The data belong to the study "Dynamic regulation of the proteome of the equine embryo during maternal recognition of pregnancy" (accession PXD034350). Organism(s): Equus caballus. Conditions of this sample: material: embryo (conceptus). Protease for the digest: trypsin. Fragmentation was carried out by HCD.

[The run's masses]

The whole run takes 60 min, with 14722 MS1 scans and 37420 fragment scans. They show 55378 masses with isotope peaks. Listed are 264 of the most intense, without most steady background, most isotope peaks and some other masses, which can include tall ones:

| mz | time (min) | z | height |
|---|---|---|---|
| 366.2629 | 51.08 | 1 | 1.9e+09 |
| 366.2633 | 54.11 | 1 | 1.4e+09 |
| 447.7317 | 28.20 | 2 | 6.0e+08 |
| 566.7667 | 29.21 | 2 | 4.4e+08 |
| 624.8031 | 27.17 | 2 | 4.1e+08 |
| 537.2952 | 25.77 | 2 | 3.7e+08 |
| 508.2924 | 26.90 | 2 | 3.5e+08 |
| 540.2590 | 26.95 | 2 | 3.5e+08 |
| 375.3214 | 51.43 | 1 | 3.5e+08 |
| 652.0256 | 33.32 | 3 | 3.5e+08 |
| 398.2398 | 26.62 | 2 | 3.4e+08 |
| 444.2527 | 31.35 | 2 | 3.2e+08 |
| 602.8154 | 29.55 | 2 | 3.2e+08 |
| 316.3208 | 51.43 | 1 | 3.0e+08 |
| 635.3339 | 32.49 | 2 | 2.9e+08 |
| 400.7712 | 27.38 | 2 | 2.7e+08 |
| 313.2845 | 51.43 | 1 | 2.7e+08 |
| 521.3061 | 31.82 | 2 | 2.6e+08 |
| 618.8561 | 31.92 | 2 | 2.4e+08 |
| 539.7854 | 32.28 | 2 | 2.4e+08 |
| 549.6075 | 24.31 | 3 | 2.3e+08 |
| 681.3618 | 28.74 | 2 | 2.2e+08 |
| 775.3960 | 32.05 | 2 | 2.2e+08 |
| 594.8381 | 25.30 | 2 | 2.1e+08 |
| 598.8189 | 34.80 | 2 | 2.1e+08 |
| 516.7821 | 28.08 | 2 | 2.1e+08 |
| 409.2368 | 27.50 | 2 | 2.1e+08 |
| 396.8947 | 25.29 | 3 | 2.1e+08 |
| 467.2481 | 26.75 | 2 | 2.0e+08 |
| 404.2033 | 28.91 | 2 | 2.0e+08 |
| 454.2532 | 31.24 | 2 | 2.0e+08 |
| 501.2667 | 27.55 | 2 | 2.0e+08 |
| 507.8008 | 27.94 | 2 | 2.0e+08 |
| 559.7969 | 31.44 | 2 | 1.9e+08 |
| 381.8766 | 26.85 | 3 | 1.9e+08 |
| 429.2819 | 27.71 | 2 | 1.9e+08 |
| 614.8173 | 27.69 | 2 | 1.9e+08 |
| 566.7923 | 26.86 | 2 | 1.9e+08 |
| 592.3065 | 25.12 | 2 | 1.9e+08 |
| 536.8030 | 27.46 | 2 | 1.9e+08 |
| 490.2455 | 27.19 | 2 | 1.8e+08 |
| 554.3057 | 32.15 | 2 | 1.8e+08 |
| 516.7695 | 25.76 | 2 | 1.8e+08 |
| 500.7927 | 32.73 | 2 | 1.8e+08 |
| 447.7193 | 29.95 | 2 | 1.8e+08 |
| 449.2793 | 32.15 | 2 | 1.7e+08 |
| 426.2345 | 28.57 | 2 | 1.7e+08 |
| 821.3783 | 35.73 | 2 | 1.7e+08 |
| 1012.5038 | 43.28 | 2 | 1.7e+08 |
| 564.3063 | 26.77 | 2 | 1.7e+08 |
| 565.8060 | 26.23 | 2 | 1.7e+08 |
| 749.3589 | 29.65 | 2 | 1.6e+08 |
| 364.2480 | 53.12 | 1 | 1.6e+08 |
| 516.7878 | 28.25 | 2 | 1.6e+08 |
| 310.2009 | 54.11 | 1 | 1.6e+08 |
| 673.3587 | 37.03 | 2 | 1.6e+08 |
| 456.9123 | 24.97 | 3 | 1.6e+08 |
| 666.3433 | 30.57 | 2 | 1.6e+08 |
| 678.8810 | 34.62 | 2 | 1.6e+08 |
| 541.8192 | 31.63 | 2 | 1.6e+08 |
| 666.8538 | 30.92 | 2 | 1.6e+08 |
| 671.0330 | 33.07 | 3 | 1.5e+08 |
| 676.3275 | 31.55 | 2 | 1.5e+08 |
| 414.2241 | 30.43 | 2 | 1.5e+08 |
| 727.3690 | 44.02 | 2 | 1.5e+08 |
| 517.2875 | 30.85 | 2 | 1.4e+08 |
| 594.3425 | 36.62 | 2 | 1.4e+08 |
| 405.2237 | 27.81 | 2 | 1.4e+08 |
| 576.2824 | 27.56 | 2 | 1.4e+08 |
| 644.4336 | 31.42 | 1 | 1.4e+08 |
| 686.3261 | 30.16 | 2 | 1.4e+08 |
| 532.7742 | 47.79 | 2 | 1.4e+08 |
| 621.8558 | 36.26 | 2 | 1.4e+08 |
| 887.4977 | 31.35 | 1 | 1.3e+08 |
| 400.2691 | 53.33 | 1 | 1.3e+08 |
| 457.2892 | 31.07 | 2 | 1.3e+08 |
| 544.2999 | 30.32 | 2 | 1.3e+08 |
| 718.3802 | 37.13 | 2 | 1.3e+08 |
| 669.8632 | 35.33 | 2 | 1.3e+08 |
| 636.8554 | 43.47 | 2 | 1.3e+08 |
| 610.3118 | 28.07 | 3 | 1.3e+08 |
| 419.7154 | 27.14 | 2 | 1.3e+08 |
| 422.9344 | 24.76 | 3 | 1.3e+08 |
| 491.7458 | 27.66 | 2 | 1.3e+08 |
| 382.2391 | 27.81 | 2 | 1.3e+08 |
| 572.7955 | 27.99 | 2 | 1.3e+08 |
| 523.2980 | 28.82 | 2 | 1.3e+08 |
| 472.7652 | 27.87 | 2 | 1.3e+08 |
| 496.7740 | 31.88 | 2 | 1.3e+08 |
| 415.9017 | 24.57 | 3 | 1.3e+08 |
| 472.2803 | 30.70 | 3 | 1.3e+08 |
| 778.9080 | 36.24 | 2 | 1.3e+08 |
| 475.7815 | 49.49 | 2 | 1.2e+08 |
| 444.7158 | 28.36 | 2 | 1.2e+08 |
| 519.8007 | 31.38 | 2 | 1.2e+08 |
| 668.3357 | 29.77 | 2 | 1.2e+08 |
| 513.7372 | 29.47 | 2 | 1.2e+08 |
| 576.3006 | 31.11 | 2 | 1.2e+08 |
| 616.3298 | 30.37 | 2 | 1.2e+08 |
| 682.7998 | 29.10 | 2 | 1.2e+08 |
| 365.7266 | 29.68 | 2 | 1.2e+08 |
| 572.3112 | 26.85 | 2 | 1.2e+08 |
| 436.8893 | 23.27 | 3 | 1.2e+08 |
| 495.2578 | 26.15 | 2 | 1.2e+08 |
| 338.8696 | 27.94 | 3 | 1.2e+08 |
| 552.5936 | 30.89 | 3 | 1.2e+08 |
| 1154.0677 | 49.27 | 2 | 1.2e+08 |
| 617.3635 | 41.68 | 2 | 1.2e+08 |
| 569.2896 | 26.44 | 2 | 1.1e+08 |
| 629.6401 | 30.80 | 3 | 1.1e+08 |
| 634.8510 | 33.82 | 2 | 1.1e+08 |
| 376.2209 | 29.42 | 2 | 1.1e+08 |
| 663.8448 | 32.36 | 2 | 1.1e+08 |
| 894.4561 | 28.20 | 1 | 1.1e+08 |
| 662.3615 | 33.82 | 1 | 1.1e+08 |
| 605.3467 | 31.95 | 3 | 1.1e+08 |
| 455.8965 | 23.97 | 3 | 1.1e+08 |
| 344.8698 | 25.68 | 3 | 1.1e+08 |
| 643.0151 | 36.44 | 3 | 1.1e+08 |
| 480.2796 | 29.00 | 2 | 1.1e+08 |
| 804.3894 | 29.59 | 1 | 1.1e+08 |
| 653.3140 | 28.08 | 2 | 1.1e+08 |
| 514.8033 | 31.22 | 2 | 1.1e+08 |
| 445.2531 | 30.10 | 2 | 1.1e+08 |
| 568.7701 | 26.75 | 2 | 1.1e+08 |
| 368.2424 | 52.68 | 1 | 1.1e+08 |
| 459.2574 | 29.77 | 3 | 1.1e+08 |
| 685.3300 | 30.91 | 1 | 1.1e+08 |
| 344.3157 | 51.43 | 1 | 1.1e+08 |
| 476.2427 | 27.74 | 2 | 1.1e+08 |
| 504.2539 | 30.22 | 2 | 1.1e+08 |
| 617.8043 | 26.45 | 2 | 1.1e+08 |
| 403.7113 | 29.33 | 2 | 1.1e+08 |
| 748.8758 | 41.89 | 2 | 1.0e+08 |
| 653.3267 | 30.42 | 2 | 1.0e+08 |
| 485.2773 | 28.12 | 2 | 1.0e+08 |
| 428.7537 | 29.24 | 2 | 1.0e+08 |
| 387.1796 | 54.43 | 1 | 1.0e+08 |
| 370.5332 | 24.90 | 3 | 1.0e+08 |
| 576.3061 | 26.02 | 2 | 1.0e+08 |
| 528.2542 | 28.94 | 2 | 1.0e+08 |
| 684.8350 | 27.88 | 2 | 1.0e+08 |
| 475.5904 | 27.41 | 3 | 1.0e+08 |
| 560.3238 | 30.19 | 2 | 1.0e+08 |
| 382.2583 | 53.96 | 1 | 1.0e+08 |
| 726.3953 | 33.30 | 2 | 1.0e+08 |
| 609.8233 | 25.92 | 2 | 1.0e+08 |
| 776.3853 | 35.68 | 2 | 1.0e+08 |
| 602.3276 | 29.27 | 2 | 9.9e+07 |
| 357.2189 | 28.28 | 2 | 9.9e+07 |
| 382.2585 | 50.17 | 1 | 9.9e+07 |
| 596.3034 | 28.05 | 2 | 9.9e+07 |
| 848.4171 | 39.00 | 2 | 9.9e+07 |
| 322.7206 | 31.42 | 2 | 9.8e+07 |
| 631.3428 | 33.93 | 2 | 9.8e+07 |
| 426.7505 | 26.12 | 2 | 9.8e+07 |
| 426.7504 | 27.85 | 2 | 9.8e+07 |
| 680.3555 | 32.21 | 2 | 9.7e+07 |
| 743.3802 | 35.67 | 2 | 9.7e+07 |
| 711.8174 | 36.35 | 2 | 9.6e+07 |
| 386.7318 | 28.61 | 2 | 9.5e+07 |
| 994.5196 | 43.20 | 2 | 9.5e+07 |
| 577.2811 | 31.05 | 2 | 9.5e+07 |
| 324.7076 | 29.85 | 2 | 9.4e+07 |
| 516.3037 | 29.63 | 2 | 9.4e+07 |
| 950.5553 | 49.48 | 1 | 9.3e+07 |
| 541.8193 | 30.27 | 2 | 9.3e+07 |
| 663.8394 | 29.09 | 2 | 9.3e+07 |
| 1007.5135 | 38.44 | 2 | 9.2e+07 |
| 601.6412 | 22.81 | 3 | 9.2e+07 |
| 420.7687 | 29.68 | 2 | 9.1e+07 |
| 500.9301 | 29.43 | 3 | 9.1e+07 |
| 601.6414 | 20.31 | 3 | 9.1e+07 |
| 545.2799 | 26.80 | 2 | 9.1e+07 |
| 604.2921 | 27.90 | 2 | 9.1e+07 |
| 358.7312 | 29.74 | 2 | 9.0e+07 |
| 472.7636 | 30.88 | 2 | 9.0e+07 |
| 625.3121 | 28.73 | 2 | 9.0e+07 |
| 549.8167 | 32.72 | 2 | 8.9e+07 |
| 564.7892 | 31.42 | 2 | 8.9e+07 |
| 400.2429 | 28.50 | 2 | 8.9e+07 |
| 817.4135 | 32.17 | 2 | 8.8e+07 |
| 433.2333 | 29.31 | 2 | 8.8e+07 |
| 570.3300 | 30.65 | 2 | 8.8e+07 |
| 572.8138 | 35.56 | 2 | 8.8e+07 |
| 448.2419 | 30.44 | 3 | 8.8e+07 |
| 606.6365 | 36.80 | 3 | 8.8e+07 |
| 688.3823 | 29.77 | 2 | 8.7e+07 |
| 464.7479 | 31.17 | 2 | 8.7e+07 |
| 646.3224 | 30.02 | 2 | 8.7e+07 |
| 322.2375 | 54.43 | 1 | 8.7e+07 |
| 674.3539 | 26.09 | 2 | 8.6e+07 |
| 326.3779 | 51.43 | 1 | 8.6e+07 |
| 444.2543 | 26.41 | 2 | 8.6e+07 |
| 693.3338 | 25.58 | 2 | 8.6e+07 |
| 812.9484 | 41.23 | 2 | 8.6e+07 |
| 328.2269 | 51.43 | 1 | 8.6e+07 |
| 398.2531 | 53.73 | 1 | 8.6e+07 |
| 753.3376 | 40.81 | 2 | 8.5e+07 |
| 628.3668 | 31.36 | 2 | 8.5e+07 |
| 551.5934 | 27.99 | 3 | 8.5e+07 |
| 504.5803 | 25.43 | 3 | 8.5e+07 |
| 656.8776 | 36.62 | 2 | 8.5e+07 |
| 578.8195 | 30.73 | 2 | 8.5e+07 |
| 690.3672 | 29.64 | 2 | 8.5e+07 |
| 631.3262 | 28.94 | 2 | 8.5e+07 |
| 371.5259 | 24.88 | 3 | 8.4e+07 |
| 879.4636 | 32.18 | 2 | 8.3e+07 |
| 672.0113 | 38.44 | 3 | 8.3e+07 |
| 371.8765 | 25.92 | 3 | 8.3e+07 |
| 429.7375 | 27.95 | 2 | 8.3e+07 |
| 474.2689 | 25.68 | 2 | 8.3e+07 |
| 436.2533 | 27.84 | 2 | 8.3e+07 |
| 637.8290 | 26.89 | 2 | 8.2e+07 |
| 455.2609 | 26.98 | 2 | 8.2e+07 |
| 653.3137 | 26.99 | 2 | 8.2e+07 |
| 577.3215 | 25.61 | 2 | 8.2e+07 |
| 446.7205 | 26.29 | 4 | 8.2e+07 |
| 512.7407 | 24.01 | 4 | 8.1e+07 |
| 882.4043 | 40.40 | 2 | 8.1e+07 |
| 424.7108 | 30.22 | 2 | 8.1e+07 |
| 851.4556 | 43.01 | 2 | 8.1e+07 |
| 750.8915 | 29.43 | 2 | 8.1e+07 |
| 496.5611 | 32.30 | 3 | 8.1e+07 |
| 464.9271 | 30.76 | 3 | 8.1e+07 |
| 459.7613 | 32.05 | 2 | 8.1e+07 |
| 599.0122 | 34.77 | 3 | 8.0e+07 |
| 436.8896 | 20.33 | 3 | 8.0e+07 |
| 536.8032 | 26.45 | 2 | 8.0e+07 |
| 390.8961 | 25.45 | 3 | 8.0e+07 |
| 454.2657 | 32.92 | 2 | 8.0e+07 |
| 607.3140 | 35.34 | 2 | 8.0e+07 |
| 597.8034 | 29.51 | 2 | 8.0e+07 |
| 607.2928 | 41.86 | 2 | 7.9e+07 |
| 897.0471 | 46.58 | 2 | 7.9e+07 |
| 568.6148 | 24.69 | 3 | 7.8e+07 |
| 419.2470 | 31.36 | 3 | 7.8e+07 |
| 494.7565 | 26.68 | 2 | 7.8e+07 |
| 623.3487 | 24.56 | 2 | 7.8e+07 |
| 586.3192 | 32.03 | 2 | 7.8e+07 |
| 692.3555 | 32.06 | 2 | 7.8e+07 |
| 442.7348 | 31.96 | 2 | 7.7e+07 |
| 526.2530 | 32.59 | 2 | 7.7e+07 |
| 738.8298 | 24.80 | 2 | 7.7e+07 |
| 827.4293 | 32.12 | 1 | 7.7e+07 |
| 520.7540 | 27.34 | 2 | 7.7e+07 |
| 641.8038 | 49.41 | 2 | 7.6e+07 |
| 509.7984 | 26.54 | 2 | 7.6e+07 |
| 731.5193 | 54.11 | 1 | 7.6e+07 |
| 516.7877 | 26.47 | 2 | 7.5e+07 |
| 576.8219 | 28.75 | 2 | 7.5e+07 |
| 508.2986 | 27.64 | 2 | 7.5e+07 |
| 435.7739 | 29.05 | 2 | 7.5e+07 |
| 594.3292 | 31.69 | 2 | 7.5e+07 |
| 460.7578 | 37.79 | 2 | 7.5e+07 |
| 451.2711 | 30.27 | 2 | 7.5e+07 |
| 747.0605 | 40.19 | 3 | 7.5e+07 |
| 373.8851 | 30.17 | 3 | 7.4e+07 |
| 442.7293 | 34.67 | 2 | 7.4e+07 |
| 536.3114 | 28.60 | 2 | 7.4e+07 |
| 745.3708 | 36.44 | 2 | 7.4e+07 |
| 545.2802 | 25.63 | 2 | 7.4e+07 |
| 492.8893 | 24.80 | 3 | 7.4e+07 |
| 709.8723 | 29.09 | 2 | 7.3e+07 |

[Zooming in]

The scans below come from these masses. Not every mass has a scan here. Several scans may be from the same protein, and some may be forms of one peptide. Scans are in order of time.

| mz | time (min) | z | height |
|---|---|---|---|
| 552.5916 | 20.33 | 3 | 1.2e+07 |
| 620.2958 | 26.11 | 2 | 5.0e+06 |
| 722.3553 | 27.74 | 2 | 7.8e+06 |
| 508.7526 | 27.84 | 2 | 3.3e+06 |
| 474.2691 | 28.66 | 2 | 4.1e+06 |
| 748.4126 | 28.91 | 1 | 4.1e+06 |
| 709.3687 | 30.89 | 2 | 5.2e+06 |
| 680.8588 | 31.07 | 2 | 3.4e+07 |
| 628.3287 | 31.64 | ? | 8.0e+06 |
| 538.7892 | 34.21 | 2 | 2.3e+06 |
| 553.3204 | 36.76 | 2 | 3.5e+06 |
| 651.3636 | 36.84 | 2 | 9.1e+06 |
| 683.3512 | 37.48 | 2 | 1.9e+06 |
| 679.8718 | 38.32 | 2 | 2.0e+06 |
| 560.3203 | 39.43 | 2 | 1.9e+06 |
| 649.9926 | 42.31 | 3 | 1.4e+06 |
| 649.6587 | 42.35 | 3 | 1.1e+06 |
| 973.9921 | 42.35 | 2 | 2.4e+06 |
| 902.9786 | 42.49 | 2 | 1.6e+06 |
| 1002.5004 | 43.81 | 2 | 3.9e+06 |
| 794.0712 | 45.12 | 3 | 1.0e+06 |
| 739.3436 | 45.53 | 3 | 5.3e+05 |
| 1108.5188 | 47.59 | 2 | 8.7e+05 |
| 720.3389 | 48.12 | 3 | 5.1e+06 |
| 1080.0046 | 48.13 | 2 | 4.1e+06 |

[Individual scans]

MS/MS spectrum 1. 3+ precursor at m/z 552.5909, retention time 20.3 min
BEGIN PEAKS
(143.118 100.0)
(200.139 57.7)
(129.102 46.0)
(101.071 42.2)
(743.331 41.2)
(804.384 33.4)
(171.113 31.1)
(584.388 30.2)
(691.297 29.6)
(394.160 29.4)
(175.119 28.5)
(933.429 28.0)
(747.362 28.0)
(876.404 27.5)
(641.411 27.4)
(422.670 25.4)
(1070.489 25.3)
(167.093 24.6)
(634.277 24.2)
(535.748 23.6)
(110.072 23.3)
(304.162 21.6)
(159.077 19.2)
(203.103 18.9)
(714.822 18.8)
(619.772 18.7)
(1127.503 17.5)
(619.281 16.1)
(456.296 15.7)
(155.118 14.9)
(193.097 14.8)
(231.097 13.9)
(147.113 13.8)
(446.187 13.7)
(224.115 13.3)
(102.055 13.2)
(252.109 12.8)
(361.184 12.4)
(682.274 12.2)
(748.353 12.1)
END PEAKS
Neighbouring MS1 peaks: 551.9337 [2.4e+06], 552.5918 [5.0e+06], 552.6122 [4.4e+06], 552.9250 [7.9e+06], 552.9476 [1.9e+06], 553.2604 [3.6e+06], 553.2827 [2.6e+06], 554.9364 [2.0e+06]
Fragment annotation: y1 +R at 175.119 | y2 +E at 304.162 | y5 +SNE at 634.277 | y6 +L at 747.362 | y7 +E at 876.404 | y8 +H(cam) at 1070.489 | y8²⁺ at 535.748 | y9 +G at 1127.503 | y12²⁺ +TEQ at 743.331 | b2 +AV at 171.113 | y10-H2O²⁺ at 619.281 | y10-NH3²⁺ at 619.772 | a2 at 143.118 | internal-TE-CO at 203.103 | internal-GH(cam)-CO at 224.115 | internal-TE at 231.097 | internal-GH(cam) at 252.109 | Q immonium at 101.071 | E immonium at 102.055 | H immonium at 110.072
Proposed peptides:
  AVTEQGH(cam)ELSNEER (confidence 30%)
  AVTEQGHE(cam)LSNEER (confidence 15%)
  AVTE(cam)QGHELSNEER (confidence 10%)
  AVTEQGHELSNEE(cam)R (confidence 10%)
Positional isomers that this scan does not fully resolve.

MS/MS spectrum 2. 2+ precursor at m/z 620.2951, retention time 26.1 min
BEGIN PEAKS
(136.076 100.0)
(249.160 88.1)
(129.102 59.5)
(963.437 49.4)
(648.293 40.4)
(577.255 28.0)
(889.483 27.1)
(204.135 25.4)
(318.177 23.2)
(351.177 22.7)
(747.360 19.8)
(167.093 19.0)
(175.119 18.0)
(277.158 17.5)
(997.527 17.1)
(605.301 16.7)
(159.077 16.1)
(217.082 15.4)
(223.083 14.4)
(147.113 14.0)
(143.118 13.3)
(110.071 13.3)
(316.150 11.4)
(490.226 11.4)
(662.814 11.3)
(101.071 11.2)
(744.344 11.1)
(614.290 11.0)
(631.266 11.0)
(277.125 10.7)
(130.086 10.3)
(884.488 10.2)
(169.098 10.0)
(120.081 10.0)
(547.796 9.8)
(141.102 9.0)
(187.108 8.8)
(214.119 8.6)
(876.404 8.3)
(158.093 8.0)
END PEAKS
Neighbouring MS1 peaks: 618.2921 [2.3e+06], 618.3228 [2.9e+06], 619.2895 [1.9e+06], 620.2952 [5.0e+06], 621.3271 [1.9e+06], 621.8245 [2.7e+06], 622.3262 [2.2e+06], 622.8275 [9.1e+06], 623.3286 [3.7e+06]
Fragment annotation: y1 +K at 147.113 | y4 +GD(cam)N at 490.226 | y5 +S at 577.255 | y6 +A at 648.293 | y7 +V at 747.360 | y8 +E at 876.404 | y9 +S at 963.437 | b2 +YL at 277.158 | y1-H2O at 129.102 | y1-NH3 at 130.086 | y6-NH3 at 631.266 | a2 at 249.160 | internal-AS at 159.077 | internal-SE at 217.082 | internal-SEV at 316.150 | Y immonium at 136.076
Proposed peptides:
  YLSEVASGD(cam)NK (confidence 30%)
  YLSEVASGDNK(cam) (confidence 10%)
Positional isomers that this scan does not fully resolve.

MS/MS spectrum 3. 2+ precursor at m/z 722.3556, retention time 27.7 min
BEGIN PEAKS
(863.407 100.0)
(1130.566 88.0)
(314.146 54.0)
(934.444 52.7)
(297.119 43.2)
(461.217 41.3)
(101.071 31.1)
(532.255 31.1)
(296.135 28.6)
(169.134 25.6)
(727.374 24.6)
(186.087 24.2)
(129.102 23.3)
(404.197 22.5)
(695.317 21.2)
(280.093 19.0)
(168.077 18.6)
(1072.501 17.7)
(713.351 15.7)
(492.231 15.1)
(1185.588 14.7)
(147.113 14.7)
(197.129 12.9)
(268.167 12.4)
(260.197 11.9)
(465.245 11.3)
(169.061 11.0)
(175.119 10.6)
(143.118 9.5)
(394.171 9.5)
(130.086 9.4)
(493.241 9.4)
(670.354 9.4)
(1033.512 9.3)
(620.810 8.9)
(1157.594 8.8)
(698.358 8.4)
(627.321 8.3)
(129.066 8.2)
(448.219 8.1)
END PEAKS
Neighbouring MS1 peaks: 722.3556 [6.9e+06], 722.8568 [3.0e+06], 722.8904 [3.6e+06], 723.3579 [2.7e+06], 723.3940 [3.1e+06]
Fragment annotation: y1 +K at 147.113 | y3 +PC(cam) at 404.197 | y4 +G at 461.217 | y5 +A at 532.255 | y6 +Y at 695.317 | y8 +PA at 863.407 | y9 +A at 934.444 | y10 +V at 1033.512 | y11 +P at 1130.566 | b2 +QG at 186.087 | b3 +Q at 314.146 | y1-H2O at 129.102 | y1-NH3 at 130.086 | b2-H2O at 168.077 | b2-NH3 at 169.061 | b3-H2O at 296.135 | b3-NH3 at 297.119 | b4-NH3 at 394.171 | b5-NH3 at 493.241 | a1 at 101.071 | prec-H2O²⁺ at 713.351 | internal-AG at 129.066 | internal-PV-CO at 169.134 | internal-PV at 197.129 | internal-PVA at 268.167
Proposed peptides:
  QGQPVAPAYAGPC(cam)K (confidence 99%)

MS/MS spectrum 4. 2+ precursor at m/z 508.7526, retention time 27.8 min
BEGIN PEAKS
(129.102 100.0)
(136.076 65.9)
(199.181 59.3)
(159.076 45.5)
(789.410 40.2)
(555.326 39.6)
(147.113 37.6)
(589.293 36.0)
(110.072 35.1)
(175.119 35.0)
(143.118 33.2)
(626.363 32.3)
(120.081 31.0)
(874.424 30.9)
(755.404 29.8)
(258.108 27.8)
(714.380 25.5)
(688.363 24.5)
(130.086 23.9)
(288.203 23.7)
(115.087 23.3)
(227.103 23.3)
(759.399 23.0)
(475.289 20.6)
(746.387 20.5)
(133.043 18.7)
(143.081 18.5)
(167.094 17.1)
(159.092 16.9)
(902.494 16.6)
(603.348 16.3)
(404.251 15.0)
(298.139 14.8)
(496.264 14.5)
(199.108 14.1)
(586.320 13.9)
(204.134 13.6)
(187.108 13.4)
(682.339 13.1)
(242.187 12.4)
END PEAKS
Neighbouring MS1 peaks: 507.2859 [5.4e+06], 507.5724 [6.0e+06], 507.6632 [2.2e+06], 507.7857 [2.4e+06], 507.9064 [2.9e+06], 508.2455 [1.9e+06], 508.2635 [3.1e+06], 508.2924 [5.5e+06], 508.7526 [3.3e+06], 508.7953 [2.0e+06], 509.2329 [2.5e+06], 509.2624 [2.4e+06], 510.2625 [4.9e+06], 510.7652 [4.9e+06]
Fragment annotation: y1 +R at 175.119 | y2 +L at 288.203 | y4 +E(cam)D at 589.293 | y5 +V at 688.363 | y6 +A at 759.399 | y7 +D at 874.424 | b2 +AA at 143.081 | b3 +D at 258.108 | a2 at 115.087
Proposed peptides:
  AADAVE(cam)DLR (confidence 40%)
  AADAVED(cam)LR (confidence 35%)
Positional isomers that this scan does not fully resolve.

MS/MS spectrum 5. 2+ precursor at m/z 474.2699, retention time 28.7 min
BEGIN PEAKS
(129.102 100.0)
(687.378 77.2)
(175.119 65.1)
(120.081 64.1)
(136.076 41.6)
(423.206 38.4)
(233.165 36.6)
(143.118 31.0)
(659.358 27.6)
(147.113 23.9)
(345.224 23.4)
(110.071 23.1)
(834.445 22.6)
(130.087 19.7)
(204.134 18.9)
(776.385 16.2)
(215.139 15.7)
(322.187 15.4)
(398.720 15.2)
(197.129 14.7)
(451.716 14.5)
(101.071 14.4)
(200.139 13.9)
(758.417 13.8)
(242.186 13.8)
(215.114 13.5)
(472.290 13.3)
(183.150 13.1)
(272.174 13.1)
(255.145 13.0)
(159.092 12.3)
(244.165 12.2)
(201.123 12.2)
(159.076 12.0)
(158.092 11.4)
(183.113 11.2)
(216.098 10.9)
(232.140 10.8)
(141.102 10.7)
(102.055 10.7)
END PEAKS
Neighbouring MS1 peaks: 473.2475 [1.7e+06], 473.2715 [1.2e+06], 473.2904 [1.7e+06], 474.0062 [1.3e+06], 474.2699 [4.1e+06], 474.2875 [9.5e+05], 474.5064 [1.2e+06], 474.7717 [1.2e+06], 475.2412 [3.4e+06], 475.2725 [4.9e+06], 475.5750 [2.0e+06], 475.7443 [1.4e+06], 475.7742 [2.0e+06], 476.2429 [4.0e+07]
Fragment annotation: y1 +R at 175.119 | y2 +P at 272.174 | y4 +VT at 472.290 | y6 +SQ at 687.378 | y7 +F at 834.445 | y1-NH3 at 158.092 | y2-NH3 at 255.145 | a2 at 233.165 | Q immonium at 101.071 | F immonium at 120.081
Proposed peptides:
  IFSQVTPR (confidence 99%)

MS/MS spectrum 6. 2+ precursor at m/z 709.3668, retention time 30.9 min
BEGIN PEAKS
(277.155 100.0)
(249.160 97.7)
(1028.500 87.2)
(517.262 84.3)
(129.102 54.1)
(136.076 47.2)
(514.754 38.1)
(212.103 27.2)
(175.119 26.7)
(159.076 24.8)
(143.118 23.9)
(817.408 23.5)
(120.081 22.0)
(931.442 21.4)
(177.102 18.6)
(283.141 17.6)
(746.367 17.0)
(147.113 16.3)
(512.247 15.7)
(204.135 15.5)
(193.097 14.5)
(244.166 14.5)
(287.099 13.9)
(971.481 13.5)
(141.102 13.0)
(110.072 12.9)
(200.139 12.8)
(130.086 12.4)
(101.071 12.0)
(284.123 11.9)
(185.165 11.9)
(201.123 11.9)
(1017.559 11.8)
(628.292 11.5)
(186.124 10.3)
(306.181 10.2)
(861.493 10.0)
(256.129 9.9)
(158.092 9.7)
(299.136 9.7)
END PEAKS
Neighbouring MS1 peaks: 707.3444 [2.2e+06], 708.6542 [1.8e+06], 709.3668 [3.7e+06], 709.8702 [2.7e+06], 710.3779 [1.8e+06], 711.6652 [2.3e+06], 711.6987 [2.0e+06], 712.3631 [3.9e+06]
Fragment annotation: y1 +K at 147.113 | y4 +PE(cam)S at 517.262 | y6 +TQ at 746.367 | y7 +A at 817.408 | y8 +N at 931.442 | y9 +P at 1028.500 | y9²⁺ at 514.754 | b2 +YL at 277.155 | y1-H2O at 129.102 | y1-NH3 at 130.086 | y5-NH3 at 628.292 | a2 at 249.160 | internal-PN at 212.103 | internal-PE(cam)-CO at 256.129 | internal-PNA at 283.141 | internal-PE(cam) at 284.123 | internal-PNATQ at 512.247 | Q immonium at 101.071 | Y immonium at 136.076
Proposed peptides:
  YLIPNATQPE(cam)SK (confidence 70%)

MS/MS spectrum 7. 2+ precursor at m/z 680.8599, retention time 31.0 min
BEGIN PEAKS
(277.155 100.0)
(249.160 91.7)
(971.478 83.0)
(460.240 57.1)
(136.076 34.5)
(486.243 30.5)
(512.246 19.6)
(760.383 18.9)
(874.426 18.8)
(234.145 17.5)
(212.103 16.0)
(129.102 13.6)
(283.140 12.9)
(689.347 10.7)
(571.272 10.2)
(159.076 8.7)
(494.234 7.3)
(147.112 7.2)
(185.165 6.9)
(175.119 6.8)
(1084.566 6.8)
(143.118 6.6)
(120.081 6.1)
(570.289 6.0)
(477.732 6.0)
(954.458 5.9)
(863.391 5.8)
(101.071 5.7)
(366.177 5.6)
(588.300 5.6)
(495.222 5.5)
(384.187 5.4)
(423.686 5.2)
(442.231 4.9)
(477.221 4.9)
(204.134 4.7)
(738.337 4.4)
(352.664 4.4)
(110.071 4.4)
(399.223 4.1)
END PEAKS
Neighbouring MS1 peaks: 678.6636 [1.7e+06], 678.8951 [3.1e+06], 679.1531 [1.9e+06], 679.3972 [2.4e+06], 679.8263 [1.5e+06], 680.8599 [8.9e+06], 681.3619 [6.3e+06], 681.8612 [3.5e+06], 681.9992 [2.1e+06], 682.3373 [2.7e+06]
Fragment annotation: y1 +K at 147.112 | y2 +S at 234.145 | y4 +PE at 460.240 | y5 +Q at 588.300 | y6 +T at 689.347 | y7 +A at 760.383 | y8 +N at 874.426 | y9 +P at 971.478 | y9²⁺ at 486.243 | y10 +I at 1084.566 | b2 +YL at 277.155 | y1-H2O at 129.102 | y4-H2O at 442.231 | y5-H2O at 570.289 | y5-NH3 at 571.272 | y9-NH3 at 954.458 | y9-NH3²⁺ at 477.732 | a2 at 249.160 | internal-PN at 212.103 | internal-PNA at 283.140 | internal-PNAT at 384.187 | internal-PNATQ at 512.246 | Q immonium at 101.071 | Y immonium at 136.076
Proposed peptides:
  YLIPNATQPESK (confidence 99%)

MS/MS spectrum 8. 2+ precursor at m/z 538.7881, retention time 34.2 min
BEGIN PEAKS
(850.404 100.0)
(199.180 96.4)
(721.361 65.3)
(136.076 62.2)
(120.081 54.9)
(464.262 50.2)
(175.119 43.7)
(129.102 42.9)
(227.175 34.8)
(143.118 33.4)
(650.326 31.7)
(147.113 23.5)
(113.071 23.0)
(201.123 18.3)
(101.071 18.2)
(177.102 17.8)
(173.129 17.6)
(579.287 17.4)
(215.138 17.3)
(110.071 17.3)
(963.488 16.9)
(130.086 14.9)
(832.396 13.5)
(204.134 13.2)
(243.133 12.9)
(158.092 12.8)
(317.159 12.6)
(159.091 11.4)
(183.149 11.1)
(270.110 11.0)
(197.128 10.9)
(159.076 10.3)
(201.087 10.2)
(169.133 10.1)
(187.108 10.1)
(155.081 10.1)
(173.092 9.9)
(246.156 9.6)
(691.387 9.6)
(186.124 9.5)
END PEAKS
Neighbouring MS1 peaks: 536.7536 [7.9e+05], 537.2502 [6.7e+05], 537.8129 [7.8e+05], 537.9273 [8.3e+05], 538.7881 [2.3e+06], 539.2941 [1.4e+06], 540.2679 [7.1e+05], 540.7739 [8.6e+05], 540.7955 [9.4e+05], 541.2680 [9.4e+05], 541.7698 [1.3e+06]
Fragment annotation: y1 +R at 175.119 | y2 +A at 246.156 | y4 +FA at 464.262 | y5 +D at 579.287 | y6 +A at 650.326 | y7 +A at 721.361 | y8 +E at 850.404 | y9 +L at 963.488 | b2 +LL at 227.175 | y1-NH3 at 158.092 | y8-H2O at 832.396 | a2 at 199.180 | internal-EA-CO at 173.092 | internal-EA at 201.087 | internal-LE-CO at 215.138 | internal-LE at 243.133 | F immonium at 120.081
Proposed peptides:
  LLEAADFAAR (confidence 99%)

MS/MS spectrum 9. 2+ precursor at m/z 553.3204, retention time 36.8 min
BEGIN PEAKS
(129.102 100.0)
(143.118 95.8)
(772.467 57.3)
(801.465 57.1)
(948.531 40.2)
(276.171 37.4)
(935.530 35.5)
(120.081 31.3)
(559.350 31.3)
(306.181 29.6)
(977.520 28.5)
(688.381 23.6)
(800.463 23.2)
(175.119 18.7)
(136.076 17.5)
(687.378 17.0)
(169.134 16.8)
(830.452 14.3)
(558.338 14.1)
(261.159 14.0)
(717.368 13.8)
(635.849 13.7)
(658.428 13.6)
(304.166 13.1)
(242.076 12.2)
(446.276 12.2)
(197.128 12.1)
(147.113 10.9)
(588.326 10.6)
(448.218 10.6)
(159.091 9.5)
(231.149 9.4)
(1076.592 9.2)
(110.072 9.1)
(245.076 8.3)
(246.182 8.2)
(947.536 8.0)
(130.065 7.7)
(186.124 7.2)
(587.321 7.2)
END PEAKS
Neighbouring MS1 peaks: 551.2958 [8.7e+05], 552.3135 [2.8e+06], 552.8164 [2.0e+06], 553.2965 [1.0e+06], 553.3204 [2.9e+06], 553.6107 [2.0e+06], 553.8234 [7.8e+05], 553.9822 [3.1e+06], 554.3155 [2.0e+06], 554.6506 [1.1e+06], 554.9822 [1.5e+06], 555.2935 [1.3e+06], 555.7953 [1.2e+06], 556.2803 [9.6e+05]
Fragment annotation: y1 +R at 175.119 | y4 +GTL at 446.276 | y5 +I at 559.350 | y6 +V at 658.428 | y7 +N at 772.467 | y8 +Y at 935.530 | b3 +(cam)-IYN at 448.218 | a1 at 143.118 | a2 at 306.181 | Y immonium at 136.076
Proposed peptides:
  (cam)-IYNVIGTLR (confidence 85%)

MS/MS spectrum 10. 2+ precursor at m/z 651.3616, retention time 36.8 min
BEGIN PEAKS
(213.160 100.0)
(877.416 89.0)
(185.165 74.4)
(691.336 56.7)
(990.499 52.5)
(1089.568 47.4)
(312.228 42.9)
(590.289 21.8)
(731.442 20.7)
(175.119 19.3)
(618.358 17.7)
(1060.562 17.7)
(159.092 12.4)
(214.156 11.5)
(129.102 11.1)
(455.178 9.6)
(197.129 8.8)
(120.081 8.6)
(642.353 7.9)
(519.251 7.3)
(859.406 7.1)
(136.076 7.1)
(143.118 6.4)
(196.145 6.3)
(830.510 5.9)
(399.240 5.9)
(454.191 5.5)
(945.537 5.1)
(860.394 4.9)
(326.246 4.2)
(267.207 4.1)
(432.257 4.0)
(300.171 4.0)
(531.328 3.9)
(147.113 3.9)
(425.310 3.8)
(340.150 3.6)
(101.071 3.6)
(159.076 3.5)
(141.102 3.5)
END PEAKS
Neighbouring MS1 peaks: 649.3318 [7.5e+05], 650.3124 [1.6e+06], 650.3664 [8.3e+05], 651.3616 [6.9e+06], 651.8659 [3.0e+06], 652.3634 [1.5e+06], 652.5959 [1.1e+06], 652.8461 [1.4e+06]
Fragment annotation: y1 +R at 175.119 | y4 +NTE at 519.251 | y5 +A at 590.289 | y6 +T at 691.336 | y7 +W at 877.416 | y8 +L at 990.499 | y9 +V at 1089.568 | b2 +VI at 213.160 | b3 +V at 312.228 | b4 +L at 425.310 | y7-H2O at 859.406 | y7-NH3 at 860.394 | a2 at 185.165 | prec-H2O²⁺ at 642.353 | internal-LW at 300.171 | internal-IVL at 326.246 | internal-VLW at 399.240 | W immonium at 159.092
Proposed peptides:
  VIVLWTANTER (confidence 99%)

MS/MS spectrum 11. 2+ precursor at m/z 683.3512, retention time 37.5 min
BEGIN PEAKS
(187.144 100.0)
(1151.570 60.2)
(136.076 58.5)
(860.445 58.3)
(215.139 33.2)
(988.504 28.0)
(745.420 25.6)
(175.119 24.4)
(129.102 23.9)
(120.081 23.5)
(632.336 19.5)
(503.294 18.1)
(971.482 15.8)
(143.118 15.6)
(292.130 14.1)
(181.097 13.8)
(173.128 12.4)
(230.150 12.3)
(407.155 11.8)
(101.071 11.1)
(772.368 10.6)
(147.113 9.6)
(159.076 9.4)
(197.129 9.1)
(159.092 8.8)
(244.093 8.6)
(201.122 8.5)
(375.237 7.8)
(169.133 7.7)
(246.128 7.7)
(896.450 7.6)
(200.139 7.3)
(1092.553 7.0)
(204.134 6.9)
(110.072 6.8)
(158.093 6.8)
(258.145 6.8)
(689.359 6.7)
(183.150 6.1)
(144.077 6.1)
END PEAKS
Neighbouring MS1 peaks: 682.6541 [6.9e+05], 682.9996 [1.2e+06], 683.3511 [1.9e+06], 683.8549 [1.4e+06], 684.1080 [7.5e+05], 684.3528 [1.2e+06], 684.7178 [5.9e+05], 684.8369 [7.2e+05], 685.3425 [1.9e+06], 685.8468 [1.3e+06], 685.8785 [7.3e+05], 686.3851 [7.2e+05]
Fragment annotation: y1 +R at 175.119 | y3 +SI at 375.237 | y4 +Q at 503.294 | y5 +E at 632.336 | y6 +L at 745.420 | y7 +D at 860.445 | y8 +Q at 988.504 | y9 +Y at 1151.570 | b2 +TI at 215.139 | y1-NH3 at 158.093 | y8-NH3 at 971.482 | b2-H2O at 197.129 | a2 at 187.144 | internal-SI-CO at 173.128 | internal-SI at 201.122 | internal-QD at 244.093 | internal-YQ at 292.130 | internal-YQD at 407.155 | Q immonium at 101.071 | Y immonium at 136.076
Proposed peptides:
  TIYQDLEQSIR (confidence 99%)

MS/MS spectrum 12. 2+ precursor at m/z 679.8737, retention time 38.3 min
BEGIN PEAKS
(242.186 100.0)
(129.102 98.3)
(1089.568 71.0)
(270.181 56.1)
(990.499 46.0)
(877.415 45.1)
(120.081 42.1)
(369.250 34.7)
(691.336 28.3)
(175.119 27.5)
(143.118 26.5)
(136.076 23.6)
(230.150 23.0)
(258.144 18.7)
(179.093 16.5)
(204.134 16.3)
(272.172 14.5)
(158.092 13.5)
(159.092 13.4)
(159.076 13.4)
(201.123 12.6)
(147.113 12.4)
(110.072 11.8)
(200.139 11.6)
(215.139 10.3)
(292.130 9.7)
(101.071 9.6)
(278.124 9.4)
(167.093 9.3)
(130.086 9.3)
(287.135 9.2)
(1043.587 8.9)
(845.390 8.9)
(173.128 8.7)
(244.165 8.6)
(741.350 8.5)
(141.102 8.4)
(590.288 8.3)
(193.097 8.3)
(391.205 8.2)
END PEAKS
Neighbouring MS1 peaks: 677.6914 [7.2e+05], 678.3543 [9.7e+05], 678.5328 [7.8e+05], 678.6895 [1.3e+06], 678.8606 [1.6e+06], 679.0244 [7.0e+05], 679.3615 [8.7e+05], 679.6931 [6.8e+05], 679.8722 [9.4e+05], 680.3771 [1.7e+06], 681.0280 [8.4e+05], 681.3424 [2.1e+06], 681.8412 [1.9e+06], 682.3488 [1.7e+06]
Compared with scan 10, this peptide measures about 57.02 Da heavier. The peaks in common include scan 10's y1, y5, y6, y7, y8 and y9. Shifted by that mass: that scan's b2 to 270.181, b3 to 369.250.
Fragment annotation: y1 +R at 175.119 | y5 at 590.288 | y6 +T at 691.336 | y7 +W at 877.415 | y8 +L at 990.499 | y9 +V at 1089.568 | b2 +(cam)-VI at 270.181 | b3 +V at 369.250 | y1-NH3 at 158.092 | y2-NH3 at 287.135 | a1 at 129.102 | a2 at 242.186 | W immonium at 159.092
Proposed peptides:
  (cam)-VIVLWTANTER (confidence 60%)

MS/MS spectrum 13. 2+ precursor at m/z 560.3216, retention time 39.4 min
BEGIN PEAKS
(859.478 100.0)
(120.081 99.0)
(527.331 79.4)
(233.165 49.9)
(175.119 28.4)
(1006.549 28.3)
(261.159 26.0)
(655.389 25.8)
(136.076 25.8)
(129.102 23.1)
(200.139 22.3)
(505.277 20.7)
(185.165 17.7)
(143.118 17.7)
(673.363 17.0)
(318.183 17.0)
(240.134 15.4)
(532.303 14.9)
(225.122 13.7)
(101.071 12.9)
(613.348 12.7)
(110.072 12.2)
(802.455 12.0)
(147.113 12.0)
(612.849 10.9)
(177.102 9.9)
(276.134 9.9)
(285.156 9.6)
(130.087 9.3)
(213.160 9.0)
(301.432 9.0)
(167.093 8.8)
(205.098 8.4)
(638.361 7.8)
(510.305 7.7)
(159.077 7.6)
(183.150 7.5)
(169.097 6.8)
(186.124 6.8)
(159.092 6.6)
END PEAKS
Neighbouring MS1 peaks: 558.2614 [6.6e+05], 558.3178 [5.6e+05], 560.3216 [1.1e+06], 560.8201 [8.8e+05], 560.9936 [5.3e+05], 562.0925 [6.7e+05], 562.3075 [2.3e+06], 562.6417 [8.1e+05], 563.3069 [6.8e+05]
Fragment annotation: y1 +R at 175.119 | y5 at 527.331 | y6 +Q at 655.389 | y7 +F at 802.455 | y8 +G at 859.478 | y9 +F at 1006.549 | b2 +IF at 261.159 | b3 +G at 318.183 | y5-NH3 at 510.305 | y6-NH3 at 638.361 | a2 at 233.165 | internal-FG-CO at 177.102 | internal-FG at 205.098 | internal-FQ at 276.134 | Q immonium at 101.071 | F immonium at 120.081
Proposed peptides:
  IFGFQPLAAR (confidence 99%)

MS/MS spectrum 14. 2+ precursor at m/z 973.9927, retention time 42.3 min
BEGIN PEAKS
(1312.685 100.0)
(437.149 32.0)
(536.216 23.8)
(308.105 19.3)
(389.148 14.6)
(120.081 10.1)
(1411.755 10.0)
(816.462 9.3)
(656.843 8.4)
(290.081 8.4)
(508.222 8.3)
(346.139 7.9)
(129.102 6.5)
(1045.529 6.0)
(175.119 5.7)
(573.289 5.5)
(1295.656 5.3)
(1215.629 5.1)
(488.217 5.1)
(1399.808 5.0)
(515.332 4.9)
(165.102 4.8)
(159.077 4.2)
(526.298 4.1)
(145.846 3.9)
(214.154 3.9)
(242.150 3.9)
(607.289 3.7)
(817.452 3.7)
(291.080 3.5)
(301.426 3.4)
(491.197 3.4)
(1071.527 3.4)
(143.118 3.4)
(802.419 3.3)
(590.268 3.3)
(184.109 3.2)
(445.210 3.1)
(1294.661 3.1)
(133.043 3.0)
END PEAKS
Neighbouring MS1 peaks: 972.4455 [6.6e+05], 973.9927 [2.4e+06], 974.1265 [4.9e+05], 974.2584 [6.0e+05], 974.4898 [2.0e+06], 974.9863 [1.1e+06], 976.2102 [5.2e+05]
Fragment annotation: y1 +R at 175.119 | y4 +NLL at 515.332 | y7 +TAE at 816.462 | y9 +ND at 1045.529 | y11 +GL at 1215.629 | y12 +P at 1312.685 | y12²⁺ at 656.843 | y13 +V at 1411.755 | b2 +FC(cam) at 308.105 | b3 +E at 437.149 | b4 +V at 536.216 | y12-H2O at 1294.661 | y12-NH3 at 1295.656 | a4 at 508.222 | internal-C(cam)E at 290.081 | internal-C(cam)EV at 389.148 | internal-C(cam)EVV at 488.217 | F immonium at 120.081 | C(cam) immonium at 133.043
Proposed peptides:
  FC(cam)EVVPGLNDTAENLLR (confidence 90%)

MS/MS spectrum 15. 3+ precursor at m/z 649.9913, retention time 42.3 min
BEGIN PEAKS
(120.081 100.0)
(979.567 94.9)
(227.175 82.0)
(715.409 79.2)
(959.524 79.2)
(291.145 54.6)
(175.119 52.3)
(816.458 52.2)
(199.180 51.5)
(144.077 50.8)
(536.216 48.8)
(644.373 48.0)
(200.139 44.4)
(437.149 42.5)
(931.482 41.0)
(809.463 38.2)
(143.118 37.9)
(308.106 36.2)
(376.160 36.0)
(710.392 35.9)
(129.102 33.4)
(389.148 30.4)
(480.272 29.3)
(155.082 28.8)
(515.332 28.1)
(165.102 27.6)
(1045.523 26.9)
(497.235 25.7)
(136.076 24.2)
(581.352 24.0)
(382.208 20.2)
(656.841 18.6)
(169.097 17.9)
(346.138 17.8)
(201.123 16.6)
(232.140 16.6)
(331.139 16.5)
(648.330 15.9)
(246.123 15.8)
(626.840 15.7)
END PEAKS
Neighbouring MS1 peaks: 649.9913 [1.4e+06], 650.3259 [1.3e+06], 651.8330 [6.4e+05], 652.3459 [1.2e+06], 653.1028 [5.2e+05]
Fragment annotation: y1 +R at 175.119 | y4 +NLL at 515.332 | y5 +E at 644.373 | y6 +A at 715.409 | y7 +T at 816.458 | y8 +D at 931.482 | y9 +N at 1045.523 | y12²⁺ +PGL at 656.841 | b2 +FC(cam) at 308.106 | b3 +E at 437.149 | b4 +V at 536.216 | y12-NH3²⁺ at 648.330 | internal-PGLN at 382.208 | internal-C(cam)EV at 389.148 | internal-PGLND at 497.235 | F immonium at 120.081
Proposed peptides:
  FC(cam)EVVPGLNDTAENLLR isolated at M+1 (confidence 99%)

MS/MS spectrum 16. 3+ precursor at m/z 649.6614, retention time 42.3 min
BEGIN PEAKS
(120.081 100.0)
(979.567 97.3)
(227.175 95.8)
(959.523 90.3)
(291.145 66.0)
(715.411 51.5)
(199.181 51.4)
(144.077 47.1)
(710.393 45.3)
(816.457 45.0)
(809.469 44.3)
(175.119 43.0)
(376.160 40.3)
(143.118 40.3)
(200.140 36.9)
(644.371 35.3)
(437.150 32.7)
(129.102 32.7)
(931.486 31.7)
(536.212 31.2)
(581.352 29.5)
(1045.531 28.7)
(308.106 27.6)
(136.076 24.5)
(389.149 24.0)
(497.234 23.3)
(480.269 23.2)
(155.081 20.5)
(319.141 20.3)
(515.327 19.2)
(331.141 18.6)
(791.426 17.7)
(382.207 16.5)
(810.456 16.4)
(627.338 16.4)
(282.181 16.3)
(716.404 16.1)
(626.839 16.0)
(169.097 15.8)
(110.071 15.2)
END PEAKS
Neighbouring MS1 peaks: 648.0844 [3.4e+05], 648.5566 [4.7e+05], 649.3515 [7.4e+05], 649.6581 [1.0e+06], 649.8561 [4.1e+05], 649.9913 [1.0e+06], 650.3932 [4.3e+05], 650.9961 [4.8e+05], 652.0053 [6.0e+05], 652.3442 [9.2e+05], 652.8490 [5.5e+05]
Same neutral mass as scan 14, at another charge and at about the same time. The peaks in common include scan 14's b2, b3, b4, y1, y4, y7 and y9.
Fragment annotation: y1 +R at 175.119 | y4 +NLL at 515.327 | y5 +E at 644.371 | y6 +A at 715.411 | y7 +T at 816.457 | y8 +D at 931.486 | y9 +N at 1045.531 | b2 +FC(cam) at 308.106 | b3 +E at 437.150 | b4 +V at 536.212 | internal-PGLN at 382.207 | internal-C(cam)EV at 389.149 | internal-PGLND at 497.234 | F immonium at 120.081
Proposed peptides:
  FC(cam)EVVPGLNDTAENLLR (confidence 99%)

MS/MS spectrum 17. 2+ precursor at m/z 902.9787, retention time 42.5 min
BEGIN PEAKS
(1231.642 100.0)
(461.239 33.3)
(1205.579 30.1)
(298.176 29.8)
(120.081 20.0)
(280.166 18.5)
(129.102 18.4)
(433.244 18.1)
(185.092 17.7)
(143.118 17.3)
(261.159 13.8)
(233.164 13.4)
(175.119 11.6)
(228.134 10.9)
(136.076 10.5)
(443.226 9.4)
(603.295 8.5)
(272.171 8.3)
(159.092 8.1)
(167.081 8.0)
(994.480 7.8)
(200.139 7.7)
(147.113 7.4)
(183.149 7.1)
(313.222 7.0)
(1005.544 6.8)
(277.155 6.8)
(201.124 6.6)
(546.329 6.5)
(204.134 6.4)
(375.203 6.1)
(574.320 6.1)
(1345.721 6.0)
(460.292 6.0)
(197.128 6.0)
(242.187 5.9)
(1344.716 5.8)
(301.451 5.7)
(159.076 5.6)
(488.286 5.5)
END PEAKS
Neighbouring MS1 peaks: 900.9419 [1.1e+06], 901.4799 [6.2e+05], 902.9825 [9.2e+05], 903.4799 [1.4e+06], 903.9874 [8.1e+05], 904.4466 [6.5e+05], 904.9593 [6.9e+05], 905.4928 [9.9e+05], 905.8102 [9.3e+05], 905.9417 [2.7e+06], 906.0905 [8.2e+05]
Fragment annotation: y1 +R at 175.119 | y9 at 1005.544 | y11 +PE at 1231.642 | y12 +I at 1344.716 | b2 +PS at 185.092 | b3 +I at 298.176 | b4 +Y at 461.239 | b5 +I at 574.320 | b2-H2O at 167.081 | b3-H2O at 280.166 | b4-H2O at 443.226 | a4 at 433.244 | a5 at 546.329 | internal-SI at 201.124 | internal-FI-CO at 233.164 | internal-FI at 261.159 | internal-IY at 277.155 | F immonium at 120.081 | Y immonium at 136.076 | y12+i at 1345.721
Proposed peptides:
  PSIYIPEFIAANQSVR (confidence 90%)

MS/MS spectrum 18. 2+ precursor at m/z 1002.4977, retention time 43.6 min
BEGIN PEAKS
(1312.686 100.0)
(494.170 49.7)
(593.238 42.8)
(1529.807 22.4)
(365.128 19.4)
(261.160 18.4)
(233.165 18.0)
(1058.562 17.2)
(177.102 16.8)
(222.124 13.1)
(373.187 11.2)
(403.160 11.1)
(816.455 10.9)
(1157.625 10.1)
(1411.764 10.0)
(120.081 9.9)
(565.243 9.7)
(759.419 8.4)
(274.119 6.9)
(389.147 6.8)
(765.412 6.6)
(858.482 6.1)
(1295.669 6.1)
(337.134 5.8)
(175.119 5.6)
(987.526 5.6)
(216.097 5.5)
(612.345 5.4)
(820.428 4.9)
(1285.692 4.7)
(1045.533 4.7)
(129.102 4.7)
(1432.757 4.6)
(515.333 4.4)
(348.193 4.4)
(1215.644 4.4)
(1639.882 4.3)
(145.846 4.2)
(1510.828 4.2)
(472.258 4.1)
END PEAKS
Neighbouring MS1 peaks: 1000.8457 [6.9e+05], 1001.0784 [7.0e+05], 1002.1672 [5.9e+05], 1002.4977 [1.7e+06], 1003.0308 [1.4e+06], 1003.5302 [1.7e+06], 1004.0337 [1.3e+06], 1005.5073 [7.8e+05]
Against scan 14, this peptide measures about 57.01 Da heavier. The peaks in common include that scan's y1, y4, y7, y9, y11, y12 and y13. Shifted by that mass: that scan's b3 to 494.170, b4 to 593.238.
Fragment annotation: y1 +R at 175.119 | y4 +NLL at 515.333 | y7 +TAE at 816.455 | y9 +ND at 1045.533 | y11 +GL at 1215.644 | y12 +P at 1312.686 | y13 +V at 1411.764 | y14 +V at 1510.828 | y15 +E at 1639.882 | y15²⁺ at 820.428 | b2 +(cam)-FC(cam) at 365.128 | b3 +E at 494.170 | b4 +V at 593.238 | y12-NH3 at 1295.669 | a1 at 177.102 | a2 at 337.134 | a4 at 565.243 | internal-C(cam)EV at 389.147 | F immonium at 120.081
Proposed peptides:
  (cam)-FC(cam)EVVPGLNDTAENLLR (confidence 90%)

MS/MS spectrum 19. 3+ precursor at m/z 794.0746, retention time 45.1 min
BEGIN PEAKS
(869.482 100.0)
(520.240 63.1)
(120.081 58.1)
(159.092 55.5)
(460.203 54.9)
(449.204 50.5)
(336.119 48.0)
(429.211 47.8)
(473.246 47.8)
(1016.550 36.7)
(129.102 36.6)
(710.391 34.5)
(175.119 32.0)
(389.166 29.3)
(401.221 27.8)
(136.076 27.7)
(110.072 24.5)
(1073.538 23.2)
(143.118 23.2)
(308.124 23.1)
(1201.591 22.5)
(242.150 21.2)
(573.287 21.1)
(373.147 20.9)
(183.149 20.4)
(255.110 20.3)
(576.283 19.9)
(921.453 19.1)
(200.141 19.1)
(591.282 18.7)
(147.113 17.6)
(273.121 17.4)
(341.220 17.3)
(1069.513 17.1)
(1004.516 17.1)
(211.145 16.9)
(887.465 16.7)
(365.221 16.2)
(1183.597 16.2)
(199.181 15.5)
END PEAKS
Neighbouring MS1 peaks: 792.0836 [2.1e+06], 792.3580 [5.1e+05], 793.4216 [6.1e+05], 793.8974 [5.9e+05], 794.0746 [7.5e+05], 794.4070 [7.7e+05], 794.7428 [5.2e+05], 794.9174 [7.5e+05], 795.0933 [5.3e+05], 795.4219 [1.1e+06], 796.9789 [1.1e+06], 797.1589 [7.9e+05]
Fragment annotation: none
Proposed peptides: unknown

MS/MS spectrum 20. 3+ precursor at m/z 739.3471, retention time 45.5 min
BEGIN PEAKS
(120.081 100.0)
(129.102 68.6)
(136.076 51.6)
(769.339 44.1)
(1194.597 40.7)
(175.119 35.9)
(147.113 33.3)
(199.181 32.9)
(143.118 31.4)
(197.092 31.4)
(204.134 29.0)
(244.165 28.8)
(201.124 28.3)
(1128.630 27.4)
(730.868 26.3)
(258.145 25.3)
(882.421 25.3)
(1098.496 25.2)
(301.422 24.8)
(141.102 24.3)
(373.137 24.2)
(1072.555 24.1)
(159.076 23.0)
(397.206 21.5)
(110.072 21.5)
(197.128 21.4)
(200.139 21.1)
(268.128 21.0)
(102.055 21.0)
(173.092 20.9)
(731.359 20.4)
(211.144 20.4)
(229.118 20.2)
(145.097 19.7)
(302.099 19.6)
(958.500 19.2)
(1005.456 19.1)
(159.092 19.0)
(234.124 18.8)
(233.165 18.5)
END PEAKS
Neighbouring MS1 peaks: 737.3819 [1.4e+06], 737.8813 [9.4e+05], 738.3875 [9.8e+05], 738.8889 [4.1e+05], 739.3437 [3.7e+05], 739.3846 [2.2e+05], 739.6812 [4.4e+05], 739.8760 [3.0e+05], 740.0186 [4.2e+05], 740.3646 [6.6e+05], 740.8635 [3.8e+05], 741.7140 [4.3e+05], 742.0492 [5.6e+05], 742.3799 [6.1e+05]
Fragment annotation: y1 +K at 147.113 | y3 +SY at 397.206 | y6 +NEE at 769.339 | y7 +L at 882.421 | y9 +DT at 1098.496 | b2 +TA at 173.092 | b9 at 1005.456 | y1-H2O at 129.102 | a2 at 145.097 | internal-D(cam)EA at 373.137 | E immonium at 102.055 | F immonium at 120.081 | Y immonium at 136.076
Proposed peptides:
  TAFD(cam)EAIAELDTLNEESYK (confidence 10%)
  TAFDEAIAE(cam)LDTLNEESYK (confidence 10%)
  TAFDE(cam)AIAELDTLNEESYK (confidence 10%)
Positional isomers that this scan does not fully resolve.

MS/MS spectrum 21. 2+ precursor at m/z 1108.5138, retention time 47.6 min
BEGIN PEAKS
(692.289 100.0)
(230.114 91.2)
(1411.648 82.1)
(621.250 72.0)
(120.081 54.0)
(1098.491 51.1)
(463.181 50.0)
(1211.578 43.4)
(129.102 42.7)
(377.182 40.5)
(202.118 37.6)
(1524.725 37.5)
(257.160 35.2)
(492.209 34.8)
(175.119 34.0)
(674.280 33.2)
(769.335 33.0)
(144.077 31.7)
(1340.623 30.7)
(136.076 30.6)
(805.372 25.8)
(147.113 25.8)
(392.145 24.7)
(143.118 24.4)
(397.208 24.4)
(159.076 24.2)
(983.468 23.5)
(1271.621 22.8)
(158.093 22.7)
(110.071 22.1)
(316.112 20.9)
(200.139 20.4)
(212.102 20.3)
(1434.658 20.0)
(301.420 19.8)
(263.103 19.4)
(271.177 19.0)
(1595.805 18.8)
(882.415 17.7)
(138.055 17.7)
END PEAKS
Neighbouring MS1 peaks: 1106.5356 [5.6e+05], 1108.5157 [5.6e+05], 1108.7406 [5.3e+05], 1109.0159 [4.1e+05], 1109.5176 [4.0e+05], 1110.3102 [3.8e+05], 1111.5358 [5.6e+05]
Fragment annotation: y1 +K at 147.113 | y3 +SY at 397.208 | y6 +NEE at 769.335 | y7 +L at 882.415 | y8 +T at 983.468 | y9 +D at 1098.491 | y10 +L at 1211.578 | y11 +E at 1340.623 | y12 +A at 1411.648 | b1 +(cam)-T at 159.076 | b2 +A at 230.114 | b3 +F at 377.182 | b4 +D at 492.209 | b5 +E at 621.250 | b6 +A at 692.289 | b7 +I at 805.372 | y1-H2O at 129.102 | b2-H2O at 212.102 | b6-H2O at 674.280 | a2 at 202.118 | internal-FD at 263.103 | internal-DEA at 316.112 | internal-FDE at 392.145 | internal-AFDE at 463.181 | F immonium at 120.081 | Y immonium at 136.076
Proposed peptides:
  (cam)-TAFDEAIAELDTLNEESYK (confidence 90%)

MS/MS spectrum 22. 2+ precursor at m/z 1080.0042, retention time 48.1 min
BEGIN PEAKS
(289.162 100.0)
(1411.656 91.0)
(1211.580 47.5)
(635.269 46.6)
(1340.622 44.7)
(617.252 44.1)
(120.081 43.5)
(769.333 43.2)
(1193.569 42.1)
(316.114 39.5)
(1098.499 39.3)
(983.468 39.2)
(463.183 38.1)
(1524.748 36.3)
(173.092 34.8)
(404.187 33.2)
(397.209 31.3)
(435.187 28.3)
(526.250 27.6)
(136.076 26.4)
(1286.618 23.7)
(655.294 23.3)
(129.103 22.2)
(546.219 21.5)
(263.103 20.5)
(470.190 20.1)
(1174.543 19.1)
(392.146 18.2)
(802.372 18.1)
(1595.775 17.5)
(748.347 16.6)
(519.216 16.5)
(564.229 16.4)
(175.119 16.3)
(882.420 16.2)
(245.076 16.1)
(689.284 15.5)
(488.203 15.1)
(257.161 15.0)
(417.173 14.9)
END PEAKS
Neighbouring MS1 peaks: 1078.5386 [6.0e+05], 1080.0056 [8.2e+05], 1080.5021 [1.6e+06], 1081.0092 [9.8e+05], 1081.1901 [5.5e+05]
Compared with scan 21, the neutral mass is about 57.02 Da lighter. Recurring here: scan 21's y3, y6, y7, y8, y9, y10, y11 and y12. Shifted by that mass: that scan's b2 to 173.092, b4 to 435.187, b5 to 564.229, b6 to 635.269, b7 to 748.347.
Fragment annotation: y3 +SYK at 397.209 | y4 +E at 526.250 | y5 +E at 655.294 | y6 +N at 769.333 | y7 +L at 882.420 | y8 +T at 983.468 | y9 +D at 1098.499 | y10 +L at 1211.580 | y11 +E at 1340.622 | y12 +A at 1411.656 | y13 +I at 1524.748 | y14 +A at 1595.775 | b2 +TA at 173.092 | b4 +FD at 435.187 | b5 +E at 564.229 | b6 +A at 635.269 | b7 +I at 748.347 | y1-H2O at 129.103 | y10-H2O at 1193.569 | b4-H2O at 417.173 | b5-H2O at 546.219 | b6-H2O at 617.252 | internal-DE at 245.076 | internal-FD at 263.103 | internal-DEA at 316.114 | internal-FDE at 392.146 | internal-AFDE at 463.183 | F immonium at 120.081 | Y immonium at 136.076
Proposed peptides:
  TAFDEAIAELDTLNEESYK (confidence 99%)

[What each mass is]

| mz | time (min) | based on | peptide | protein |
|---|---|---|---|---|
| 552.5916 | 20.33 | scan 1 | AVTEQGH(cam)ELSNEER (only a guess) | YWHAB, if the peptide is right |
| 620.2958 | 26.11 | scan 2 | YLSEVASGD(cam)NK (only a guess) | YWHAB, if the peptide is right |
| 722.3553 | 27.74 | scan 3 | QGQPVAPAYAGPC(cam)K | ISYNA1 |
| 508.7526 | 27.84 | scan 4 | AADAVE(cam)DLR (only a guess) | PACSIN2, if the peptide is right |
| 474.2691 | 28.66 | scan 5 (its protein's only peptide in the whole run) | IFSQVTPR | SIRT2 (rests on one peptide) |
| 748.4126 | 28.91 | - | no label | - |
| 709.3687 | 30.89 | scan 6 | YLIPNATQPE(cam)SK (uncertain) | YWHAB, if the peptide is right |
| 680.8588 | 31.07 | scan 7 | YLIPNATQPESK | YWHAB |
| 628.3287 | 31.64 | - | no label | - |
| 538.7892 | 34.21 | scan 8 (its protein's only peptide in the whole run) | LLEAADFAAR | HDDC3 (rests on one peptide) |
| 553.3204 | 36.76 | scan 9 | (cam)-IYNVIGTLR | FOLH1 |
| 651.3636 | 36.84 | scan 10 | VIVLWTANTER | ISYNA1 |
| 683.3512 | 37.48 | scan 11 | TIYQDLEQSIR | PACSIN2 |
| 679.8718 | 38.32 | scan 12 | (cam)-VIVLWTANTER (uncertain) | ISYNA1, if the peptide is right |
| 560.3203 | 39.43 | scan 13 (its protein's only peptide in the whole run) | IFGFQPLAAR | HPDL (rests on one peptide) |
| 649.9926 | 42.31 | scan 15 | FC(cam)EVVPGLNDTAENLLR isolated at M+1 | ISYNA1 |
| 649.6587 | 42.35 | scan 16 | FC(cam)EVVPGLNDTAENLLR | ISYNA1 |
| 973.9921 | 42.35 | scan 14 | FC(cam)EVVPGLNDTAENLLR | ISYNA1 |
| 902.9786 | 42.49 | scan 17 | PSIYIPEFIAANQSVR | ISYNA1 |
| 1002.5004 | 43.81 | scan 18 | (cam)-FC(cam)EVVPGLNDTAENLLR | ISYNA1 |
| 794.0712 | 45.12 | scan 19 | no label | - |
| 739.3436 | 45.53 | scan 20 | TAFD(cam)EAIAELDTLNEESYK (only a guess) | YWHAB, if the peptide is right |
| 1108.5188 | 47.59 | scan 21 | (cam)-TAFDEAIAELDTLNEESYK | YWHAB |
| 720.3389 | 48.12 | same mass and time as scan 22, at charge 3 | TAFDEAIAELDTLNEESYK | YWHAB |
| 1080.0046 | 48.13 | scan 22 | TAFDEAIAELDTLNEESYK | YWHAB |

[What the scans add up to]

- Scans 3, 10, 14, 15, 16, 17 and 18: 4 peptides of Inositol-3-phosphate synthase 1 (ISYNA1, H9H004). These scans cover residues 212-227, 259-286 and 551-564 of its 593 residues. Scan 12 may belong here too.
- Scans 7, 21 and 22: 2 peptides of Tyrosine 3-monooxygenase/tryptophan 5-monooxygenase activation protein beta (YWHAB, A0A9L0RLM0). These scans cover residues 106-117 and 196-214 of its 251 residues. Scans 1, 2, 6 and 20 may belong here too.